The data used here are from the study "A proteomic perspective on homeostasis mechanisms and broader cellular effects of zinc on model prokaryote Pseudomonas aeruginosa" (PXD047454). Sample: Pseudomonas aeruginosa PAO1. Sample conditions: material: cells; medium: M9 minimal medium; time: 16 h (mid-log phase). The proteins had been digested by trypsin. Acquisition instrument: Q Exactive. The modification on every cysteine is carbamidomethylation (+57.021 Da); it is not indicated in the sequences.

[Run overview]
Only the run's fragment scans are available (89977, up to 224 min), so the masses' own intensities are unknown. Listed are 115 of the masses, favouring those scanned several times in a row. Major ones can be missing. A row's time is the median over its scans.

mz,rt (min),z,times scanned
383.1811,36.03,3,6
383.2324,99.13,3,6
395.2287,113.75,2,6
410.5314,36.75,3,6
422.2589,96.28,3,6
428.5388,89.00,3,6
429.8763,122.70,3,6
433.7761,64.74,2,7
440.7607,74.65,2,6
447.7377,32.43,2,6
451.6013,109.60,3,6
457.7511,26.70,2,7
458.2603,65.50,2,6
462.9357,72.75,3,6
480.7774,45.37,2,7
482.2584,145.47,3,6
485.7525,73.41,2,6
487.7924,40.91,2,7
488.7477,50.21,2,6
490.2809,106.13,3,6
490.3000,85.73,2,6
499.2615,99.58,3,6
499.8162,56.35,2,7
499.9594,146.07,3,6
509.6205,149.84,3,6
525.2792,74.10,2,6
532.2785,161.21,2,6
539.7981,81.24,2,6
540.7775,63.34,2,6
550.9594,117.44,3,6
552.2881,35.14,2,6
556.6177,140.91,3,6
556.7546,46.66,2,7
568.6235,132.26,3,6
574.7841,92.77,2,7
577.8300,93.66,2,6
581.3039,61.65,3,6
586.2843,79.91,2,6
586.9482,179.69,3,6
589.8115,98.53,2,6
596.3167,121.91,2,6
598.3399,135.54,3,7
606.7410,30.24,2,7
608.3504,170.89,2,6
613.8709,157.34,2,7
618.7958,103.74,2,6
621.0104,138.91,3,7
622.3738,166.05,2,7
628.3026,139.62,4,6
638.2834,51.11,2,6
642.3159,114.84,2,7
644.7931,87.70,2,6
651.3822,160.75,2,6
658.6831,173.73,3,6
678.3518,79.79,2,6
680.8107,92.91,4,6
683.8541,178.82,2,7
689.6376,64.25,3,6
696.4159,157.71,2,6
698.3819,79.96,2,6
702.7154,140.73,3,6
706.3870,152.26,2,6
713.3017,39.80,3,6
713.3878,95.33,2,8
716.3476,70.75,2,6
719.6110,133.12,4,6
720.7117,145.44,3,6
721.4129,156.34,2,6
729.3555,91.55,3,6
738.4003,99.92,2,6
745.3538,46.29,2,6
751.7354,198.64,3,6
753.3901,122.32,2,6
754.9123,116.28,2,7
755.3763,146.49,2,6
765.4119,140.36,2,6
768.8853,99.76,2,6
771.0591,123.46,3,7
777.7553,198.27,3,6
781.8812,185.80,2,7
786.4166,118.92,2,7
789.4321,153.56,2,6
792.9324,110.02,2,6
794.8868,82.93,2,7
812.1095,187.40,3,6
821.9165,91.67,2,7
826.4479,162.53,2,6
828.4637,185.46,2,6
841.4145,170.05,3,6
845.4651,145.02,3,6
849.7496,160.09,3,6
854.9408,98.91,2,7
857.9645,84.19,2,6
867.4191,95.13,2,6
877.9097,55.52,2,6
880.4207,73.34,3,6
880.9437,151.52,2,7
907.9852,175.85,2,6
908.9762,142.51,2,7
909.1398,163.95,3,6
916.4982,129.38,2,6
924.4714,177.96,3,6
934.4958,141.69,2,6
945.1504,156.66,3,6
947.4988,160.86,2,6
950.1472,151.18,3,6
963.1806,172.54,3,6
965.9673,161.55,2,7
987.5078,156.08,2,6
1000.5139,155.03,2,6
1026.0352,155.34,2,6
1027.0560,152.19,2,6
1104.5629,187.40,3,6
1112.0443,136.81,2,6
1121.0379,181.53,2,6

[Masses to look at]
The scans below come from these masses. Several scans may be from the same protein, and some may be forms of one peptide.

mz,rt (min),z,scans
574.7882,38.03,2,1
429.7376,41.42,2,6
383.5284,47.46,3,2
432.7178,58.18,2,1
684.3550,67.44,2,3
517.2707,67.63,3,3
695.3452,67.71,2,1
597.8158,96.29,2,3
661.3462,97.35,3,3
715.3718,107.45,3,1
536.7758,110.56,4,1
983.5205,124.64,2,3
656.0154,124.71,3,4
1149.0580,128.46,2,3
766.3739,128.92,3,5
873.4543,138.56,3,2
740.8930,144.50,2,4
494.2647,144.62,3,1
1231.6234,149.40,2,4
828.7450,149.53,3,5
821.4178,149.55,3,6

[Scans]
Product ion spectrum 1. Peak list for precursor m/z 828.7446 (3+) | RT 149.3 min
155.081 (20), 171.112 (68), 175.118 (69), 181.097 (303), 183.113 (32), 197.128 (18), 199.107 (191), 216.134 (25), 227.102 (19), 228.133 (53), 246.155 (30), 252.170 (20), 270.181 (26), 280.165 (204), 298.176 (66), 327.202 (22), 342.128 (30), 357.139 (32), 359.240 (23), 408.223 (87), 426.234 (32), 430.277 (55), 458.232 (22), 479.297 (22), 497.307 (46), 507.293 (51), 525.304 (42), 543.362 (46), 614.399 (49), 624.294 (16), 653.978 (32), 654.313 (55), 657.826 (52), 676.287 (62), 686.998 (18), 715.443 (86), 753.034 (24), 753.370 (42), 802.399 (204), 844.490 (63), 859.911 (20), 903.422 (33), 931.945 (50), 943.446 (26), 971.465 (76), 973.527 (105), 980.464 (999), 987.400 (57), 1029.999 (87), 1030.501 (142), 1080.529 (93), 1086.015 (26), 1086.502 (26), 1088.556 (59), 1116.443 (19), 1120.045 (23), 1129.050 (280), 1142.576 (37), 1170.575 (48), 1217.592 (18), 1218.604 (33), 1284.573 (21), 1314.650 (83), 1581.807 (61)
Top candidate: AGVPTVPGSDGPLPEDEETALAIAR, carrying a sodium ion in place of a proton (+21.982 Da) at an undetermined site
Probability correct: 90%
From: Biotin carboxylase (accC, P37798)
Interpreted peaks:
y1: 175.118
y2: 246.155
y3: 359.240
y4: 430.277
y5: 543.362
y6: 614.399
y7: 715.443
y8: 844.490
y9: 973.527
y10: 1088.556
y11: 1217.592
y12: 1314.650
y12^2: 657.826
y15: 1581.807
y16^2: 859.911
y18^2: 931.945
y19^2: 980.464
y20^2: 1029.999
y21^2: 1080.529
y22^2: 1129.050
y22^3: 753.034
b3: 228.133
b5: 426.234
b6: 525.304
b10: 903.422
b13: 1170.575
y19-H2O^2: 971.465
y22-H2O^2: 1120.045
b5-H2O: 408.223
b6-H2O: 507.293
a6: 497.307
a13: 1142.576
internal PG: 155.081
internal PT-CO: 171.112
internal PT-H2O: 181.097
internal VP: 197.128
internal PT: 199.107
internal PE: 227.102
internal VPT-H2O: 280.165
internal VPT: 298.176
internal PED: 342.128
y22^3+i: 753.370
y20^2+i: 1030.501

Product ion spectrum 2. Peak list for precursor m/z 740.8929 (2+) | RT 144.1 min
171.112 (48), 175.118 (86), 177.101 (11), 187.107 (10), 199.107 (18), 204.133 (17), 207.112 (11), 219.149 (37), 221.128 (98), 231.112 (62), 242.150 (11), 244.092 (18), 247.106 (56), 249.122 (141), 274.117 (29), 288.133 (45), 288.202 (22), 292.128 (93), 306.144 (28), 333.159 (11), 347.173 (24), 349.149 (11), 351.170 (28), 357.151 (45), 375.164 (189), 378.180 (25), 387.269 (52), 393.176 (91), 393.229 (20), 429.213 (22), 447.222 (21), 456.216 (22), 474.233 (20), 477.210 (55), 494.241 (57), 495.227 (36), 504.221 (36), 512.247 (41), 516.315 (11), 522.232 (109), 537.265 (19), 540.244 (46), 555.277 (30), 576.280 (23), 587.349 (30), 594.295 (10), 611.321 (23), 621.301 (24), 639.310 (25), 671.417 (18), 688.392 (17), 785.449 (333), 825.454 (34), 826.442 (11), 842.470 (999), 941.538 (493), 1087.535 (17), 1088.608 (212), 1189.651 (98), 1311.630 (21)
Top candidate: SGFTFVGPTAEVIR
Probability correct: 99%
From: Biotin carboxylase (accC, P37798)
Interpreted peaks:
y1: 175.118
y2: 288.202
y3: 387.269
y4: 516.315
y5: 587.349
y6: 688.392
y7: 785.449
y7^2: 393.229
y8: 842.470
y9: 941.538
y10: 1088.608
y11: 1189.651
b3: 292.128
b4: 393.176
b5: 540.244
b6: 639.310
b3-H2O: 274.117
b4-H2O: 375.164
b5-H2O: 522.232
b6-H2O: 621.301
a5: 512.247
a6: 611.321
internal PT-CO: 171.112
internal PT: 199.107
internal FT-CO: 221.128
internal FT-H2O: 231.112
internal FT: 249.122
internal GFT-H2O: 288.133
internal GFT: 306.144

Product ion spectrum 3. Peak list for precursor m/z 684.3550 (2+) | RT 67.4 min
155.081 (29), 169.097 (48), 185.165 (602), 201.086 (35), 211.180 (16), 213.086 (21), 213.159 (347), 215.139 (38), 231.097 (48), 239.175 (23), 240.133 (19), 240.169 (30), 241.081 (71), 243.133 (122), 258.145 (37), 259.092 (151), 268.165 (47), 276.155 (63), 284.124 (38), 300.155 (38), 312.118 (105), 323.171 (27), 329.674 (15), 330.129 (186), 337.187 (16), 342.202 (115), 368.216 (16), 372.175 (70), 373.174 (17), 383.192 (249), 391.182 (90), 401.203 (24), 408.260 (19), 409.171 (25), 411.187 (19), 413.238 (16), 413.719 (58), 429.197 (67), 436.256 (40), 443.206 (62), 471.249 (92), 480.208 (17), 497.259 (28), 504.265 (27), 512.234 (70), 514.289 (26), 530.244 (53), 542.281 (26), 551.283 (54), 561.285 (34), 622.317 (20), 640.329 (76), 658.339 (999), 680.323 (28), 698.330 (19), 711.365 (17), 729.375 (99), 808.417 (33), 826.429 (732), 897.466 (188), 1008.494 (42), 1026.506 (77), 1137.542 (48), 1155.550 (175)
Top candidate: VIEEAPAPGIDEK
Probability correct: 99%
From: Biotin carboxylase (accC, P37798)
Interpreted peaks:
y2: 276.155
y3: 391.182
y4: 504.265
y5: 561.285
y6: 658.339
y6^2: 329.674
y7: 729.375
y8: 826.429
y8^2: 413.719
y9: 897.466
y10: 1026.506
y11: 1155.550
b2: 213.159
b3: 342.202
b4: 471.249
b5: 542.281
y2-H2O: 258.145
y3-H2O: 373.174
y6-H2O: 640.329
y7-H2O: 711.365
y8-H2O: 808.417
y10-H2O: 1008.494
y11-H2O: 1137.542
a2: 185.165
a5: 514.289
internal PG: 155.081
internal AP: 169.097
internal EA: 201.086
internal IE-CO: 215.139
internal EE-CO: 231.097
internal APA: 240.133
internal EE-H2O: 241.081
internal IE: 243.133
internal EE: 259.092
internal PGI: 268.165
internal EEA-H2O: 312.118
internal PAPG: 323.171
internal EEA: 330.129
internal APAP: 337.187
internal IEE: 372.175
internal PGID: 383.192
internal PAPGI: 436.256
internal PGIDE: 512.234
internal PAPGID: 551.283

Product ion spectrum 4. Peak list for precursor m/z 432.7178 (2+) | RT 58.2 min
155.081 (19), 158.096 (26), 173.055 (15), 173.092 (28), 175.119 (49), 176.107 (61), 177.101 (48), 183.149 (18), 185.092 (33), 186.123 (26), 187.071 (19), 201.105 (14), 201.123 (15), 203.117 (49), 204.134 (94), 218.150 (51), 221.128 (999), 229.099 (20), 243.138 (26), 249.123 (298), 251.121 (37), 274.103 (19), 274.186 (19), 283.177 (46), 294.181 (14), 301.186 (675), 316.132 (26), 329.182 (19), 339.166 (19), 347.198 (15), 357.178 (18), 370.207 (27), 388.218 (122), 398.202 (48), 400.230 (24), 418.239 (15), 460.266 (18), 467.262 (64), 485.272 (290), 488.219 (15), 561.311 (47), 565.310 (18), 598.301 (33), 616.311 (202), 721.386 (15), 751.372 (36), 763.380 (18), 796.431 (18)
Top candidate: TFMPSPGK
Probability correct: 99%
From: Biotin carboxylase (accC, P37798)
Interpreted peaks:
y2: 204.134
y3: 301.186
y4: 388.218
y5: 485.272
y5^2: 243.138
y6: 616.311
y7: 763.380
b2: 249.123
y2-H2O: 186.123
y3-H2O: 283.177
y4-H2O: 370.207
y5-H2O: 467.262
y6-H2O: 598.301
a2: 221.128
internal PG: 155.081
internal PS: 185.092
internal MP-CO: 201.105
internal MP: 229.099
internal MPS: 316.132
internal PSPG: 339.166

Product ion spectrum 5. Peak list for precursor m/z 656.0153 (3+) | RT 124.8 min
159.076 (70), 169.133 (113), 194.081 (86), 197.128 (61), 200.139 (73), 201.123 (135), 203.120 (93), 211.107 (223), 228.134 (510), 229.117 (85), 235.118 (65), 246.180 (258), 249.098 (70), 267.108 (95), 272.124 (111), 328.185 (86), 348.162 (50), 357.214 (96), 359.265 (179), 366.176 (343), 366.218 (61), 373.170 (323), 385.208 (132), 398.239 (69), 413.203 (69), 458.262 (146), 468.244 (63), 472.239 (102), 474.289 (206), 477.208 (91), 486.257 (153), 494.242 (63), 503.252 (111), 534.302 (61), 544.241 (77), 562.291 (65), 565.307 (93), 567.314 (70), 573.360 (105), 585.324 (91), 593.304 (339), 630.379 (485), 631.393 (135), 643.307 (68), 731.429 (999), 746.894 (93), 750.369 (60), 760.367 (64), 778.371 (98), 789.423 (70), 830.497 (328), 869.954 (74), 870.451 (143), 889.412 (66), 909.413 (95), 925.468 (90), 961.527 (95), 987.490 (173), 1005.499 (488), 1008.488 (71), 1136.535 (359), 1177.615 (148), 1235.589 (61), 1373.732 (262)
Top candidate: VQVEHPVSEMVTGVDIVK
Probability correct: 99%
From: Biotin carboxylase (accC, P37798)
Interpreted peaks:
y2: 246.180
y3: 359.265
y4: 474.289
y5: 573.360
y6: 630.379
y7: 731.429
y7^2: 366.218
y8: 830.497
y11: 1177.615
y13: 1373.732
y16^2: 869.954
b2: 228.134
b5: 593.304
b7: 789.423
b9: 1005.499
b9^2: 503.252
b10: 1136.535
y7-H2O^2: 357.214
y14-H2O^2: 746.894
y17-NH3^2: 925.468
b2-NH3: 211.107
b9-H2O: 987.490
b9-H2O^2: 494.242
a2: 200.139
a5: 565.307
internal TG: 159.076
internal PV-CO: 169.133
internal PV: 197.128
internal VT: 201.123
internal VE: 229.117
internal HP: 235.118
internal EH-H2O: 249.098
internal EH: 267.108
internal GVD: 272.124
internal VDI: 328.185
internal VEH: 366.176
internal TGVD: 373.170
internal GVDI: 385.208
internal PVSE: 413.203
internal PVSEM: 544.241
internal PVSEMV: 643.307
y16^2+i: 870.451

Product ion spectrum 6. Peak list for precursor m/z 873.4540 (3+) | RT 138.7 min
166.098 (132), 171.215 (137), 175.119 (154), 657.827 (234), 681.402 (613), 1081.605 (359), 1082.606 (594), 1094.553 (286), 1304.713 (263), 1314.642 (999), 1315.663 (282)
Relative to scan 1, the neutral mass is about 134.13 Da heavier. Shared peaks include scan 1's y1, y12 and y12^2.
Top candidate: RAGVPTVPGSDGPLPEDEETALAIAR
Probability correct: 60%
From: Biotin carboxylase (accC, P37798), if the peptide is right
Interpreted peaks:
y1: 175.119
y12: 1314.642
y12^2: 657.827
b7: 681.402
b12: 1094.553

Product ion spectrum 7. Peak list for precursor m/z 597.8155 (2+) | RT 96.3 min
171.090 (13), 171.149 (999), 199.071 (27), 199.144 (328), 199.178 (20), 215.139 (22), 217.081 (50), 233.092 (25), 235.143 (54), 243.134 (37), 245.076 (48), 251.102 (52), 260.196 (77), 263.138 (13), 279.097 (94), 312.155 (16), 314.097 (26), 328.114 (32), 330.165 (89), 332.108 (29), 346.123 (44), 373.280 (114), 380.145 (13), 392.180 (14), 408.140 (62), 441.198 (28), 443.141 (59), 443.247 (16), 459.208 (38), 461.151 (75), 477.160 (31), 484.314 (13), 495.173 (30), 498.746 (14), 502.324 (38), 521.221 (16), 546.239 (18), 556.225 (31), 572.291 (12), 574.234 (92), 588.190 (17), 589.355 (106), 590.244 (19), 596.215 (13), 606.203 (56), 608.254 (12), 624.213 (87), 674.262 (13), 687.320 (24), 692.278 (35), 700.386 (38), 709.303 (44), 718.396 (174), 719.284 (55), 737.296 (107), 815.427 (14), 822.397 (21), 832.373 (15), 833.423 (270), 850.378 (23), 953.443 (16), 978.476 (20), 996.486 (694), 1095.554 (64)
Top candidate: VVYDESELIK
Probability correct: 99%
From: Biotin carboxylase (accC, P37798)
Interpreted peaks:
y2: 260.196
y3: 373.280
y4: 502.324
y5: 589.355
y6: 718.396
y7: 833.423
y8: 996.486
y8^2: 498.746
y9: 1095.554
b2: 199.144
y4-H2O: 484.314
y6-H2O: 700.386
y8-H2O: 978.476
a2: 171.149
internal ES-H2O: 199.071
internal EL-CO: 215.139
internal ES: 217.081
internal VY-CO: 235.143
internal EL: 243.134
internal DE: 245.076
internal YD-CO: 251.102
internal VY: 263.138
internal YD: 279.097
internal SEL-H2O: 312.155
internal DES-H2O: 314.097
internal ESE-H2O: 328.114
internal SEL: 330.165
internal DES: 332.108
internal ESE: 346.123
internal YDE: 408.140
internal SELI: 443.247
internal ESEL: 459.208
internal DESE: 461.151
internal YDES: 495.173

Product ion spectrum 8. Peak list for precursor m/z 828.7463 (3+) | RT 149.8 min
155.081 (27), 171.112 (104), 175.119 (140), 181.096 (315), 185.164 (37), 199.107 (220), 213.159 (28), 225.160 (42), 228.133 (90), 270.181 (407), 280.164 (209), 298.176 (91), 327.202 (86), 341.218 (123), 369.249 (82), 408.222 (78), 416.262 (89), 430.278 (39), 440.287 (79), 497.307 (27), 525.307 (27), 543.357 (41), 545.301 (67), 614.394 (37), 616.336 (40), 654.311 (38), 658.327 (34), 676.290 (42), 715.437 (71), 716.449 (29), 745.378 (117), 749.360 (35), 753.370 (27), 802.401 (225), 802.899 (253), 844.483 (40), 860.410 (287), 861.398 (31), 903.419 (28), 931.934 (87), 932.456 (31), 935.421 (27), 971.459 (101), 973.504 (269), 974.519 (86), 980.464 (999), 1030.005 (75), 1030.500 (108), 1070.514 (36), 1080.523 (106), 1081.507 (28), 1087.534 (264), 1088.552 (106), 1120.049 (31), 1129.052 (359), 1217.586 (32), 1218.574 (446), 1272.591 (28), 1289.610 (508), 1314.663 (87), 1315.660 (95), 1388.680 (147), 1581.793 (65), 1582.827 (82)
Same precursor as scan 1. Recurring here: scan 1's y11, y12, y15, y18^2, y19^2, y20^2, y21^2 and y22^2.
Top candidate: AGVPTVPGSDGPLPEDEETALAIAR and a sodium ion in place of a proton (+21.982 Da), position not fixed by the fragments
Probability correct: 90%
From: Biotin carboxylase (accC, P37798)
Interpreted peaks:
y1: 175.119
y4: 430.278
y5: 543.357
y6: 614.394
y7: 715.437
y8: 844.483
y10: 1088.552
y11: 1217.586
y12: 1314.663
y15: 1581.793
y18^2: 931.934
y19^2: 980.464
y20^2: 1030.005
y21^2: 1080.523
y22^2: 1129.052
b3: 228.133
b6: 525.307
b10: 903.419
y19-H2O^2: 971.459
y22-H2O^2: 1120.049
b5-H2O: 408.222
a6: 497.307
internal VPT-H2O: 280.164
internal VPT: 298.176
internal ALAI: 369.249
y20^2+i: 1030.500
y12+i: 1315.660

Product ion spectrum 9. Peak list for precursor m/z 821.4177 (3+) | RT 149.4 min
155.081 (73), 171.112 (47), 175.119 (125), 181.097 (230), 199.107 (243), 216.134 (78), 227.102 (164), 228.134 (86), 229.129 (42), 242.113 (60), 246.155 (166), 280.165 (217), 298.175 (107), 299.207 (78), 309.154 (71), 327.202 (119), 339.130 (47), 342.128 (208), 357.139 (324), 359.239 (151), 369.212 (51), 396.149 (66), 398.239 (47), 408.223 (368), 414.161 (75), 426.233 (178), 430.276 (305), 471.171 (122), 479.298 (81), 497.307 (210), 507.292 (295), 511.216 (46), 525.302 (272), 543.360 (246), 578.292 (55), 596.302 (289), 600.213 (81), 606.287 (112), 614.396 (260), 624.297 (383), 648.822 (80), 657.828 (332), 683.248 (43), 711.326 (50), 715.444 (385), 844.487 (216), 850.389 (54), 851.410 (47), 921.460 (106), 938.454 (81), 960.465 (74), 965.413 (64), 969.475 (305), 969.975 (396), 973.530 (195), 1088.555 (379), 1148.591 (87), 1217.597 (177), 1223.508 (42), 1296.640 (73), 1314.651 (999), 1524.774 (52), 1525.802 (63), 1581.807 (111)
Against scan 1, this peptide measures about 21.98 Da lighter. Recurring here: that scan's y7, y8, y9, y10, y11, y12, y12^2 and y15. Moved by the same mass, divided by the ion's charge: that scan's b13 to 1148.591, y19^2 to 969.475.
Top candidate: AGVPTVPGSDGPLPEDEETALAIAR
Probability correct: 99%
From: Biotin carboxylase (accC, P37798)
Interpreted peaks:
y1: 175.119
y2: 246.155
y3: 359.239
y4: 430.276
y5: 543.360
y6: 614.396
y7: 715.444
y8: 844.487
y9: 973.530
y10: 1088.555
y11: 1217.597
y12: 1314.651
y12^2: 657.828
y14: 1524.774
y15: 1581.807
y19^2: 969.475
b3: 228.134
b5: 426.233
b6: 525.302
b11: 938.454
b13: 1148.591
y2-NH3: 229.129
y12-H2O: 1296.640
y12-H2O^2: 648.822
y19-H2O^2: 960.465
b5-H2O: 408.223
b6-H2O: 507.292
a5: 398.239
a6: 497.307
internal PG: 155.081
internal PT-CO: 171.112
internal PT-H2O: 181.097
internal PT: 199.107
internal PE: 227.102
internal PGS: 242.113
internal VPT-H2O: 280.165
internal VPT: 298.175
internal PED: 342.128
internal PGSD: 357.139
internal PGSDG: 414.161
internal PEDE: 471.171
internal PGSDGP: 511.216
internal PEDEE: 600.213
y19^2+i: 969.975

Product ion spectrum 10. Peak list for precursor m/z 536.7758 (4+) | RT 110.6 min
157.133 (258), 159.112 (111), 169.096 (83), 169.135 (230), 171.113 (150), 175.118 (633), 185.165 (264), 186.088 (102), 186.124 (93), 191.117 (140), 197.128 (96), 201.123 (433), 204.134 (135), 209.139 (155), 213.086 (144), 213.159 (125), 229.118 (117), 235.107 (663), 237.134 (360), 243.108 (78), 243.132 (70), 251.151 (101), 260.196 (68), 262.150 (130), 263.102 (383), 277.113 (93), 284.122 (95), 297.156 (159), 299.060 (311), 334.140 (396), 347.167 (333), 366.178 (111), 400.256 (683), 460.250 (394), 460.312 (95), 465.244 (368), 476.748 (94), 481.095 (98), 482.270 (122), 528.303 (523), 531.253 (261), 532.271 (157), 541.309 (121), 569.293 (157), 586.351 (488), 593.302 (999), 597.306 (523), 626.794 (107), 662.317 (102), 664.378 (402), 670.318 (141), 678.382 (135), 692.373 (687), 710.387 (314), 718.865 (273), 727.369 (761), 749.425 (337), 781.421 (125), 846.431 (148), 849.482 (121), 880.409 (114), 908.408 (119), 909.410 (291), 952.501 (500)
Top candidate: HVEVQVLSDGQGNAIHLGDR
Probability correct: 99%
From: Biotin carboxylase (accC, P37798)
Interpreted peaks:
y1: 175.118
y3: 347.167
y4: 460.250
y5: 597.306
y6: 710.387
y7: 781.421
y9: 952.501
y9^2: 476.748
y11^2: 569.293
y12^2: 626.794
y13^2: 670.318
b2: 237.134
b3: 366.178
b4: 465.244
b5: 593.302
b5^2: 297.156
b6: 692.373
a2: 209.139
a6: 664.378
parent-H2O^4: 532.271
internal GQG: 243.108

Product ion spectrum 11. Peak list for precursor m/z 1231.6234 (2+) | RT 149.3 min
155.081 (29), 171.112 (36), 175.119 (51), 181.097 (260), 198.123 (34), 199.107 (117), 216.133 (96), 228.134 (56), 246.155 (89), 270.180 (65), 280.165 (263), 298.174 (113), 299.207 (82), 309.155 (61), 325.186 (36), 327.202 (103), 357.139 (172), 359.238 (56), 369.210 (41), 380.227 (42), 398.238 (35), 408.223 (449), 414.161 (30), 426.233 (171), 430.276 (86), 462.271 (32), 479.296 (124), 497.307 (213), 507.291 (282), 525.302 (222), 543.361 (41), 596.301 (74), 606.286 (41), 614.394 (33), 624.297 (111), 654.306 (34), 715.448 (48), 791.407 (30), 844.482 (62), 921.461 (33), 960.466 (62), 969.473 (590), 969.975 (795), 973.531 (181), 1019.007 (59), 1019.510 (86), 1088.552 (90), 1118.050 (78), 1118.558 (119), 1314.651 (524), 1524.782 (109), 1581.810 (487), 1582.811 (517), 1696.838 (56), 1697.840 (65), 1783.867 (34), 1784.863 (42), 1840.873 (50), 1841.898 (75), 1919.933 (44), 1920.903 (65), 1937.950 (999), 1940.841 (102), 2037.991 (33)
Same neutral mass as scan 9, at another charge and at about the same time. Recurring here: scan 9's y7, y8, y9, y10, y12, y14, y15 and y19^2.
Top candidate: AGVPTVPGSDGPLPEDEETALAIAR
Probability correct: 99%
From: Biotin carboxylase (accC, P37798)
Interpreted peaks:
y1: 175.119
y2: 246.155
y3: 359.238
y4: 430.276
y5: 543.361
y6: 614.394
y7: 715.448
y8: 844.482
y9: 973.531
y10: 1088.552
y12: 1314.651
y14: 1524.782
y15: 1581.810
y15^2: 791.407
y16: 1696.838
y17: 1783.867
y18: 1840.873
y19: 1937.950
y19^2: 969.473
y20^2: 1019.007
y22^2: 1118.050
b3: 228.134
b4: 325.186
b5: 426.233
b6: 525.302
y19-H2O: 1919.933
y19-NH3: 1920.903
y19-H2O^2: 960.466
b5-H2O: 408.223
b6-H2O: 507.291
a5: 398.238
a6: 497.307
internal PG: 155.081
internal PT-CO: 171.112
internal PT-H2O: 181.097
internal PT: 199.107
internal VPT-H2O: 280.165
internal VPT: 298.174
internal PGSD: 357.139
internal PGSDG: 414.161
y19^2+i: 969.975
y20^2+i: 1019.510
y22^2+i: 1118.558
y15+i: 1582.811
y16+i: 1697.840
y17+i: 1784.863

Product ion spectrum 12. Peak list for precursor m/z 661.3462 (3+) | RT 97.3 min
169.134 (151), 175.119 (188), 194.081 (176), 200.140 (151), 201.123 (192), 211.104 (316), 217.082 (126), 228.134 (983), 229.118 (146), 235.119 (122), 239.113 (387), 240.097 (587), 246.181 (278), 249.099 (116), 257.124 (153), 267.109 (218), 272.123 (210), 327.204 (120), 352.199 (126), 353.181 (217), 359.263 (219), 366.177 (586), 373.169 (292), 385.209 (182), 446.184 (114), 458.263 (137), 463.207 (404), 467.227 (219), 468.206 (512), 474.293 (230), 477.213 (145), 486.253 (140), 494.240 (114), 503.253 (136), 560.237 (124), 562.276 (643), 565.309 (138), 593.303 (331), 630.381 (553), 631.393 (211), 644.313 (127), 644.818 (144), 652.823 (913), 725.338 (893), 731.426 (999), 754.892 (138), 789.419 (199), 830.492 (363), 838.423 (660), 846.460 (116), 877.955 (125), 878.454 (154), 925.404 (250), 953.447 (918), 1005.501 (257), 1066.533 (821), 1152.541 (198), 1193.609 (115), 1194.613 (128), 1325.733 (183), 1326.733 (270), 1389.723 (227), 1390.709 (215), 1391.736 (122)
Relative to scan 5, this peptide measures about 15.99 Da heavier. The peaks in common include that scan's b9, b9^2, y2, y3, y4, y6, y7 and y8. Moved by the same mass, divided by the ion's charge: that scan's b10 to 1152.541, y11 to 1193.609, y13 to 1389.723, y16^2 to 877.955.
Top candidate: VQVEHPVSEM(+15.99)VTGVDIVK
Probability correct: 99%
From: Biotin carboxylase (accC, P37798)
Interpreted peaks:
y2: 246.181
y3: 359.263
y4: 474.293
y6: 630.381
y7: 731.426
y8: 830.492
y11: 1193.609
y13: 1389.723
y16^2: 877.955
b2: 228.134
b3: 327.204
b5: 593.303
b7: 789.419
b9: 1005.501
b9^2: 503.253
b10: 1152.541
y13-CH4SO: 1325.733
y14-H2O^2: 754.892
b2-NH3: 211.104
b9-H2O^2: 494.240
a2: 200.140
a5: 565.309
internal GVD: 272.123
internal VEH: 366.177
internal TGVD: 373.169
internal GVDI: 385.209
internal PVSEM(+15.99): 560.237
y16^2+i: 878.454
y11+i: 1194.613
y13-CH4SO+i: 1326.733

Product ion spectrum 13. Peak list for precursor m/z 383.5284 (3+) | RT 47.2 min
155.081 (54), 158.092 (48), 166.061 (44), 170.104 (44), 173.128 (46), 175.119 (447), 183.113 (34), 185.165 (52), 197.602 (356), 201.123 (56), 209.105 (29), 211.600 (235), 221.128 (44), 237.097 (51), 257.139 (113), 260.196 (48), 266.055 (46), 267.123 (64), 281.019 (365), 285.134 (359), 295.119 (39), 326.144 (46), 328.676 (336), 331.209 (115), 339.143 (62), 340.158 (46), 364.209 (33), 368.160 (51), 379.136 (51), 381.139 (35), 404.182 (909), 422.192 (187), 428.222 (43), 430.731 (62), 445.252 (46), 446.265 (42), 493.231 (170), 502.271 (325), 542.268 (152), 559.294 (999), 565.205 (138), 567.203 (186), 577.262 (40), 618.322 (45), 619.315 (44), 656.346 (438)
Top candidate: HFHAPGGNGVR
Probability correct: 99%
From: Biotin carboxylase (accC, P37798)
Interpreted peaks:
y1: 175.119
y3: 331.209
y4: 445.252
y5: 502.271
y6: 559.294
y7: 656.346
y7^2: 328.676
b2: 285.134
b3: 422.192
b3^2: 211.600
b4: 493.231
y1-NH3: 158.092
y4-NH3: 428.222
y6-NH3: 542.268
b2-H2O: 267.123
b3-H2O: 404.182
a2: 257.139
internal PG: 155.081
internal HA: 209.105
internal PGGN: 326.144

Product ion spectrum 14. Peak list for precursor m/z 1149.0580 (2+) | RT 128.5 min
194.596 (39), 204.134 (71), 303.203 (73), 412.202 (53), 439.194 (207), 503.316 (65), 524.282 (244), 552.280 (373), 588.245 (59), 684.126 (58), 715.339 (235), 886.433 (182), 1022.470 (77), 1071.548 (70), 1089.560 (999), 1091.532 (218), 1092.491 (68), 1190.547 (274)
Top candidate: VDSHLYSGYSVPPNYDSLVGK
Probability correct: 90%
From: Biotin carboxylase (accC, P37798)
Interpreted peaks:
y2: 204.134
y3: 303.203
y5: 503.316
y10: 1089.560
b4: 439.194
b5: 552.280
b6: 715.339
b9: 1022.470
y10-H2O: 1071.548
b11-H2O: 1190.547
a5: 524.282

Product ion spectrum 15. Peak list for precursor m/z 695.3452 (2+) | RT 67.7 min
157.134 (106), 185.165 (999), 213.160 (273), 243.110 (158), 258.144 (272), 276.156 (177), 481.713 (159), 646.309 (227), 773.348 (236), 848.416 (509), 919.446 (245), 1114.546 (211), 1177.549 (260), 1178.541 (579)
Top candidate: VIEEAPAPGIDEK, carrying a sodium ion in place of a proton (+21.982 Da) at an undetermined site
Probability correct: 40%
From: Biotin carboxylase (accC, P37798), if the peptide is right
Interpreted peaks:
y2: 276.156
y8: 848.416
y9: 919.446
y11: 1177.549
b2: 213.160
b11: 1114.546
y2-H2O: 258.144
a2: 185.165

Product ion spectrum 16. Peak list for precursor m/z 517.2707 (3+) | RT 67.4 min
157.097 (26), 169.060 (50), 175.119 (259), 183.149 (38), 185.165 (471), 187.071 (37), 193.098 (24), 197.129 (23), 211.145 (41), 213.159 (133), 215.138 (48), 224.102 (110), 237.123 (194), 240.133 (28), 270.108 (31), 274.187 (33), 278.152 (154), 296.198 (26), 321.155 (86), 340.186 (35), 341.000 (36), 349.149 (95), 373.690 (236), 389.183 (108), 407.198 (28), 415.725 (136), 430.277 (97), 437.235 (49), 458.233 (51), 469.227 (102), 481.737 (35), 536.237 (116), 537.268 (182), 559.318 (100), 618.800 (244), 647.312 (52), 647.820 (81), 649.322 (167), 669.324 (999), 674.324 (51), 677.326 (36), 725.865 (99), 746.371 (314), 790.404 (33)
Top candidate: VITYGADRDEALAR
Probability correct: 99%
From: Biotin carboxylase (accC, P37798)
Interpreted peaks:
y1: 175.119
y4: 430.277
y5: 559.318
y7^2: 415.725
y10^2: 537.268
y11^2: 618.800
y12^2: 669.324
y13^2: 725.865
b2: 213.159
b3-H2O: 296.198
a2: 185.165
internal AD: 187.071
internal IT-H2O: 197.129
internal IT: 215.138

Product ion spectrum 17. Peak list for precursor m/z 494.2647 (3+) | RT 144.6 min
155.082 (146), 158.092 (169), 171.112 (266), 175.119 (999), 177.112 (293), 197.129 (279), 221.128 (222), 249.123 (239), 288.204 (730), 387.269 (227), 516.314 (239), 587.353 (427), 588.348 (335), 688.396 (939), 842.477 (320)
Same neutral mass as scan 2, at another charge. Shared peaks include scan 2's y1, y2, y3, y4, y5, y6 and y8.
Top candidate: SGFTFVGPTAEVIR
Probability correct: 99%
From: Biotin carboxylase (accC, P37798)
Interpreted peaks:
y1: 175.119
y2: 288.204
y3: 387.269
y4: 516.314
y5: 587.353
y6: 688.396
y8: 842.477
y1-NH3: 158.092
internal GP: 155.082
internal FT-CO: 221.128
internal FT: 249.123

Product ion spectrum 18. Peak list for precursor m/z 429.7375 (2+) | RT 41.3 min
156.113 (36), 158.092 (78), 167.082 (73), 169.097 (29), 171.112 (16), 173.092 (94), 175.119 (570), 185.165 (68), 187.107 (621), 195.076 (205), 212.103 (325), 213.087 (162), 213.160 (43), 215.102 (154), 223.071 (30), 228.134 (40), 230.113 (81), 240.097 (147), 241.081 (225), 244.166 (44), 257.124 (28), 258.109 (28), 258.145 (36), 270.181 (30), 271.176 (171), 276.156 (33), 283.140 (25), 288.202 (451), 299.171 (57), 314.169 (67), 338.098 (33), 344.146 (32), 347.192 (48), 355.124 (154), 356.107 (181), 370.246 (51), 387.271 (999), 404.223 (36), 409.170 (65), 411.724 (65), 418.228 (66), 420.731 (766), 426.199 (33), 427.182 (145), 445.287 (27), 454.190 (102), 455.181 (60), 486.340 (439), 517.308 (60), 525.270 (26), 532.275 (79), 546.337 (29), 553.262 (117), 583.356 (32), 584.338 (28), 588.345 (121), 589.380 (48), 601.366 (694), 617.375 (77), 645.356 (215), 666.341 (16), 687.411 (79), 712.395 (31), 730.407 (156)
Top candidate: QEDVVIR
Probability correct: 99%
From: Biotin carboxylase (accC, P37798)
Interpreted peaks:
y1: 175.119
y2: 288.202
y3: 387.271
y4: 486.340
y5: 601.366
y6: 730.407
b2: 258.109
y1-NH3: 158.092
y2-NH3: 271.176
y3-NH3: 370.246
y5-H2O: 583.356
y5-NH3: 584.338
y6-H2O: 712.395
b2-H2O: 240.097
b2-NH3: 241.081
b3-H2O: 355.124
b3-NH3: 356.107
b4-H2O: 454.190
b4-NH3: 455.181
b5-H2O: 553.262
b6-H2O: 666.341
a2: 230.113
parent-H2O^2: 420.731
internal VI-CO: 185.165
internal DV-CO: 187.107
internal VI: 213.160
internal DV: 215.102
internal DVV: 314.169
internal EDV: 344.146

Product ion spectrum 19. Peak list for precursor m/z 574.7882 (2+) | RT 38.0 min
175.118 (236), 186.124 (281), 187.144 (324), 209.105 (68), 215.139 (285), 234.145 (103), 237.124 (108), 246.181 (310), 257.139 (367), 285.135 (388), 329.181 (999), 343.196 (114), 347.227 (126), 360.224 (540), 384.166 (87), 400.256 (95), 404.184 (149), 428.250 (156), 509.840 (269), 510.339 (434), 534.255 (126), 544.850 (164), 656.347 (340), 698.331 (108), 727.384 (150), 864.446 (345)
The same neutral mass as scan 13, in a different charge state, but 9 min earlier. Recurring here: that scan's b2, y1 and y7.
Top candidate: HFHAPGGNGVR
Probability correct: 90%
From: Biotin carboxylase (accC, P37798)
Interpreted peaks:
y1: 175.118
y7: 656.347
y8: 727.384
y9: 864.446
b2: 285.135
b3-H2O: 404.184
a2: 257.139

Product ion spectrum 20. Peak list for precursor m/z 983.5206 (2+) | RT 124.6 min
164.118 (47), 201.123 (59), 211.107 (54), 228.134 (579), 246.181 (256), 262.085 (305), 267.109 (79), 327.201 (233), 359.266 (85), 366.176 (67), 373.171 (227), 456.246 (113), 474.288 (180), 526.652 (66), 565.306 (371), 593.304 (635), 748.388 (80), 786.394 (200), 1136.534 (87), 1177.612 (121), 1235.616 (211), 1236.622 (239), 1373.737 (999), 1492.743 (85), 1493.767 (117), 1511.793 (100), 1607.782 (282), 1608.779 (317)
Same neutral mass as scan 5, at another charge and at about the same time. Shared peaks include that scan's b2, b5, b10, y2, y3, y4, y11 and y13.
Top candidate: VQVEHPVSEMVTGVDIVK
Probability correct: 99%
From: Biotin carboxylase (accC, P37798)
Interpreted peaks:
y2: 246.181
y3: 359.266
y4: 474.288
y11: 1177.612
y13: 1373.737
b2: 228.134
b3: 327.201
b4: 456.246
b5: 593.304
b10: 1136.534
b11: 1235.616
b14: 1492.743
b15: 1607.782
y14-NH3: 1493.767
b2-NH3: 211.107
a5: 565.306
internal VT: 201.123
internal EH: 267.109
internal VEH: 366.176
internal TGVD: 373.171
b11+i: 1236.622
b15+i: 1608.779

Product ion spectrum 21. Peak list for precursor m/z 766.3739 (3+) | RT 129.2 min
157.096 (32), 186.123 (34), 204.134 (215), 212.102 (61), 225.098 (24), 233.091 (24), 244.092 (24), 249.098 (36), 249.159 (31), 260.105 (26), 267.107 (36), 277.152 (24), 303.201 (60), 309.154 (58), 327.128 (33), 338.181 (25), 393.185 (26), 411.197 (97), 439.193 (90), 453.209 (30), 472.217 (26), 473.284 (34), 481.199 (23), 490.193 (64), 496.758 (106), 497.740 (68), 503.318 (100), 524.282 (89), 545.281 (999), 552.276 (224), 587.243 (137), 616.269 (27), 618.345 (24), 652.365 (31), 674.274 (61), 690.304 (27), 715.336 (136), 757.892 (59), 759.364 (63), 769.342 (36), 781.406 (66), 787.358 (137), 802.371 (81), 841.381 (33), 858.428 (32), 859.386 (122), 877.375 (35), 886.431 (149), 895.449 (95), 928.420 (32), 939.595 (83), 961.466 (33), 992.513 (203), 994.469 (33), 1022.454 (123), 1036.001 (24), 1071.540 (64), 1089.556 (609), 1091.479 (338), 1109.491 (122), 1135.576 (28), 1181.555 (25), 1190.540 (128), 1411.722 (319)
Same neutral mass as scan 14, in a different charge state. Shared peaks include that scan's b4, b5, b6, b9, y2, y3, y5 and y10.
Top candidate: VDSHLYSGYSVPPNYDSLVGK
Probability correct: 99%
From: Biotin carboxylase (accC, P37798)
Interpreted peaks:
y2: 204.134
y3: 303.201
y5: 503.318
y6: 618.345
y7: 781.406
y8: 895.449
y9: 992.513
y9^2: 496.758
y10: 1089.556
y10^2: 545.281
b4: 439.193
b5: 552.276
b6: 715.336
b7: 802.371
b8: 859.386
b9: 1022.454
b10: 1109.491
y2-H2O: 186.123
y10-H2O: 1071.540
b8-H2O: 841.381
b10-H2O: 1091.479
b11-H2O: 1190.540
a4: 411.197
a5: 524.282
internal VG: 157.096
internal PN: 212.102
internal SH: 225.098
internal LY-CO: 249.159
internal LY: 277.152
internal PPN: 309.154
internal SHL: 338.181
internal DSHL: 453.209
internal PPNY: 472.217
internal PNYD: 490.193
internal PPNYD: 587.243
internal PPNYDS: 674.274
internal PNYDSL: 690.304

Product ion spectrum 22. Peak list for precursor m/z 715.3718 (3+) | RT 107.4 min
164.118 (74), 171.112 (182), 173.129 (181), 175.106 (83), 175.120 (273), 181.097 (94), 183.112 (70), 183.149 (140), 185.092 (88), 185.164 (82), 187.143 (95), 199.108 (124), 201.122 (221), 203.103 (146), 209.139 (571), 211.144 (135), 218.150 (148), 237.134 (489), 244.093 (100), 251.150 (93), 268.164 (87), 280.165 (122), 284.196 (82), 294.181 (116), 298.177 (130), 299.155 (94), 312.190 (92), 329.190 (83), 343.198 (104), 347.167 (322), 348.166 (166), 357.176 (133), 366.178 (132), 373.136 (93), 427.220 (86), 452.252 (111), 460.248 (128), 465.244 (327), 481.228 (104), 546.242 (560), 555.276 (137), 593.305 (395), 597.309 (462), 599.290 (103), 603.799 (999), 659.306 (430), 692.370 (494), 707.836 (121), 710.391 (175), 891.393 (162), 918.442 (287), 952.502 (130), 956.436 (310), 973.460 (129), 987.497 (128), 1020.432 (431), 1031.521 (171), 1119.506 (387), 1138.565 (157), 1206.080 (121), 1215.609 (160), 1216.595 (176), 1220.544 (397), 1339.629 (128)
The same neutral mass as scan 10, at another charge, but 3 min earlier. The peaks in common include that scan's b5, b6, y1, y3, y4, y5, y6 and y9.
Top candidate: HVEVQVLSDGQGNAIHLGDR
Probability correct: 90%
From: Biotin carboxylase (accC, P37798)
Interpreted peaks:
y1: 175.120
y3: 347.167
y4: 460.248
y5: 597.309
y5^2: 299.155
y6: 710.391
y9: 952.502
y13: 1339.629
b2: 237.134
b3: 366.178
b4: 465.244
b5: 593.305
b6: 692.370
b3-H2O: 348.166
a2: 209.139
internal EVQ: 357.176

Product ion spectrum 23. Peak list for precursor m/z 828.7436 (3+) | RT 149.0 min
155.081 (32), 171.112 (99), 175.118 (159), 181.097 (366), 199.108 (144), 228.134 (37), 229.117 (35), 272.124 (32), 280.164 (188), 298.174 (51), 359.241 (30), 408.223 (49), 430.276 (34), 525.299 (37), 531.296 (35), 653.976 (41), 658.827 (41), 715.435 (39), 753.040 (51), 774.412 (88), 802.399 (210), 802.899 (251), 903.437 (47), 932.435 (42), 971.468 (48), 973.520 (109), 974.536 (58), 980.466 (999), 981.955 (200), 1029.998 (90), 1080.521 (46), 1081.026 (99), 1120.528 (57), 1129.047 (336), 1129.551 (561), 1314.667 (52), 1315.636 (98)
Top candidate: AGVPTVPGSDGPLPEDEETALAIAR + a sodium ion in place of a proton (+21.982 Da) (site open)
Probability correct: 40%
From: Biotin carboxylase (accC, P37798), if the peptide is right
Interpreted peaks:
y1: 175.118
y3: 359.241
y4: 430.276
y7: 715.435
y9: 973.520
y15^2: 802.399
y17^2: 903.437
y19^2: 980.466
y20^2: 1029.998
y21^2: 1080.521
y22^2: 1129.047
b3: 228.134
b6: 525.299
y19-H2O^2: 971.468
y22-NH3^2: 1120.528
b5-H2O: 408.223
internal PG: 155.081
internal PT-CO: 171.112
internal PT-H2O: 181.097
internal PT: 199.108
internal VPT-H2O: 280.164
internal VPT: 298.174
y15^2+i: 802.899
y21^2+i: 1081.026
y22^2+i: 1129.551

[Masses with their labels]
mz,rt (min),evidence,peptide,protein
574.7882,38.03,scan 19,HFHAPGGNGVR,accC
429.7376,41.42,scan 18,QEDVVIR,accC
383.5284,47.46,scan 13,HFHAPGGNGVR,accC
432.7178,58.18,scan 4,TFMPSPGK,accC
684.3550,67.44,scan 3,VIEEAPAPGIDEK,accC
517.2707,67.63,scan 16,VITYGADRDEALAR,accC
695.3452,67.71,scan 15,"VIEEAPAPGIDEK plus a sodium ion in place of a proton (+21.982 Da), site not determined (only a guess)","accC, if the peptide is right"
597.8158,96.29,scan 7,VVYDESELIK,accC
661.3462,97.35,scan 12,VQVEHPVSEM(+15.99)VTGVDIVK,accC
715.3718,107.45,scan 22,HVEVQVLSDGQGNAIHLGDR,accC
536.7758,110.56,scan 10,HVEVQVLSDGQGNAIHLGDR,accC
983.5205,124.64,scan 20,VQVEHPVSEMVTGVDIVK,accC
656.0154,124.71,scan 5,VQVEHPVSEMVTGVDIVK,accC
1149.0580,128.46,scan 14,VDSHLYSGYSVPPNYDSLVGK,accC
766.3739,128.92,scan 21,VDSHLYSGYSVPPNYDSLVGK,accC
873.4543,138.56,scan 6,RAGVPTVPGSDGPLPEDEETALAIAR (uncertain),"accC, if the peptide is right"
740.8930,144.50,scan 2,SGFTFVGPTAEVIR,accC
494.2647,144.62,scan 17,SGFTFVGPTAEVIR,accC
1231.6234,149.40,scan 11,AGVPTVPGSDGPLPEDEETALAIAR,accC
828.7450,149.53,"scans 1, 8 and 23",AGVPTVPGSDGPLPEDEETALAIAR with a sodium ion in place of a proton (+21.982 Da); the site is not settled,accC
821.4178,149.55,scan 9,AGVPTVPGSDGPLPEDEETALAIAR,accC

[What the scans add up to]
- Scans 1, 2, 3, 4, 5, 7, 8, 9, 10, 11, 12, 13, 14, 16, 17, 18, 19, 20, 21 and 22: 11 peptides of Biotin carboxylase (accC, P37798). These scans cover residues 98-111, 126-150, 171-180, 209-228, 239-251, 293-310, 325-331, 346-353 and 356-401 of its 449 residues. Scans 6, 15 and 23 may belong here too.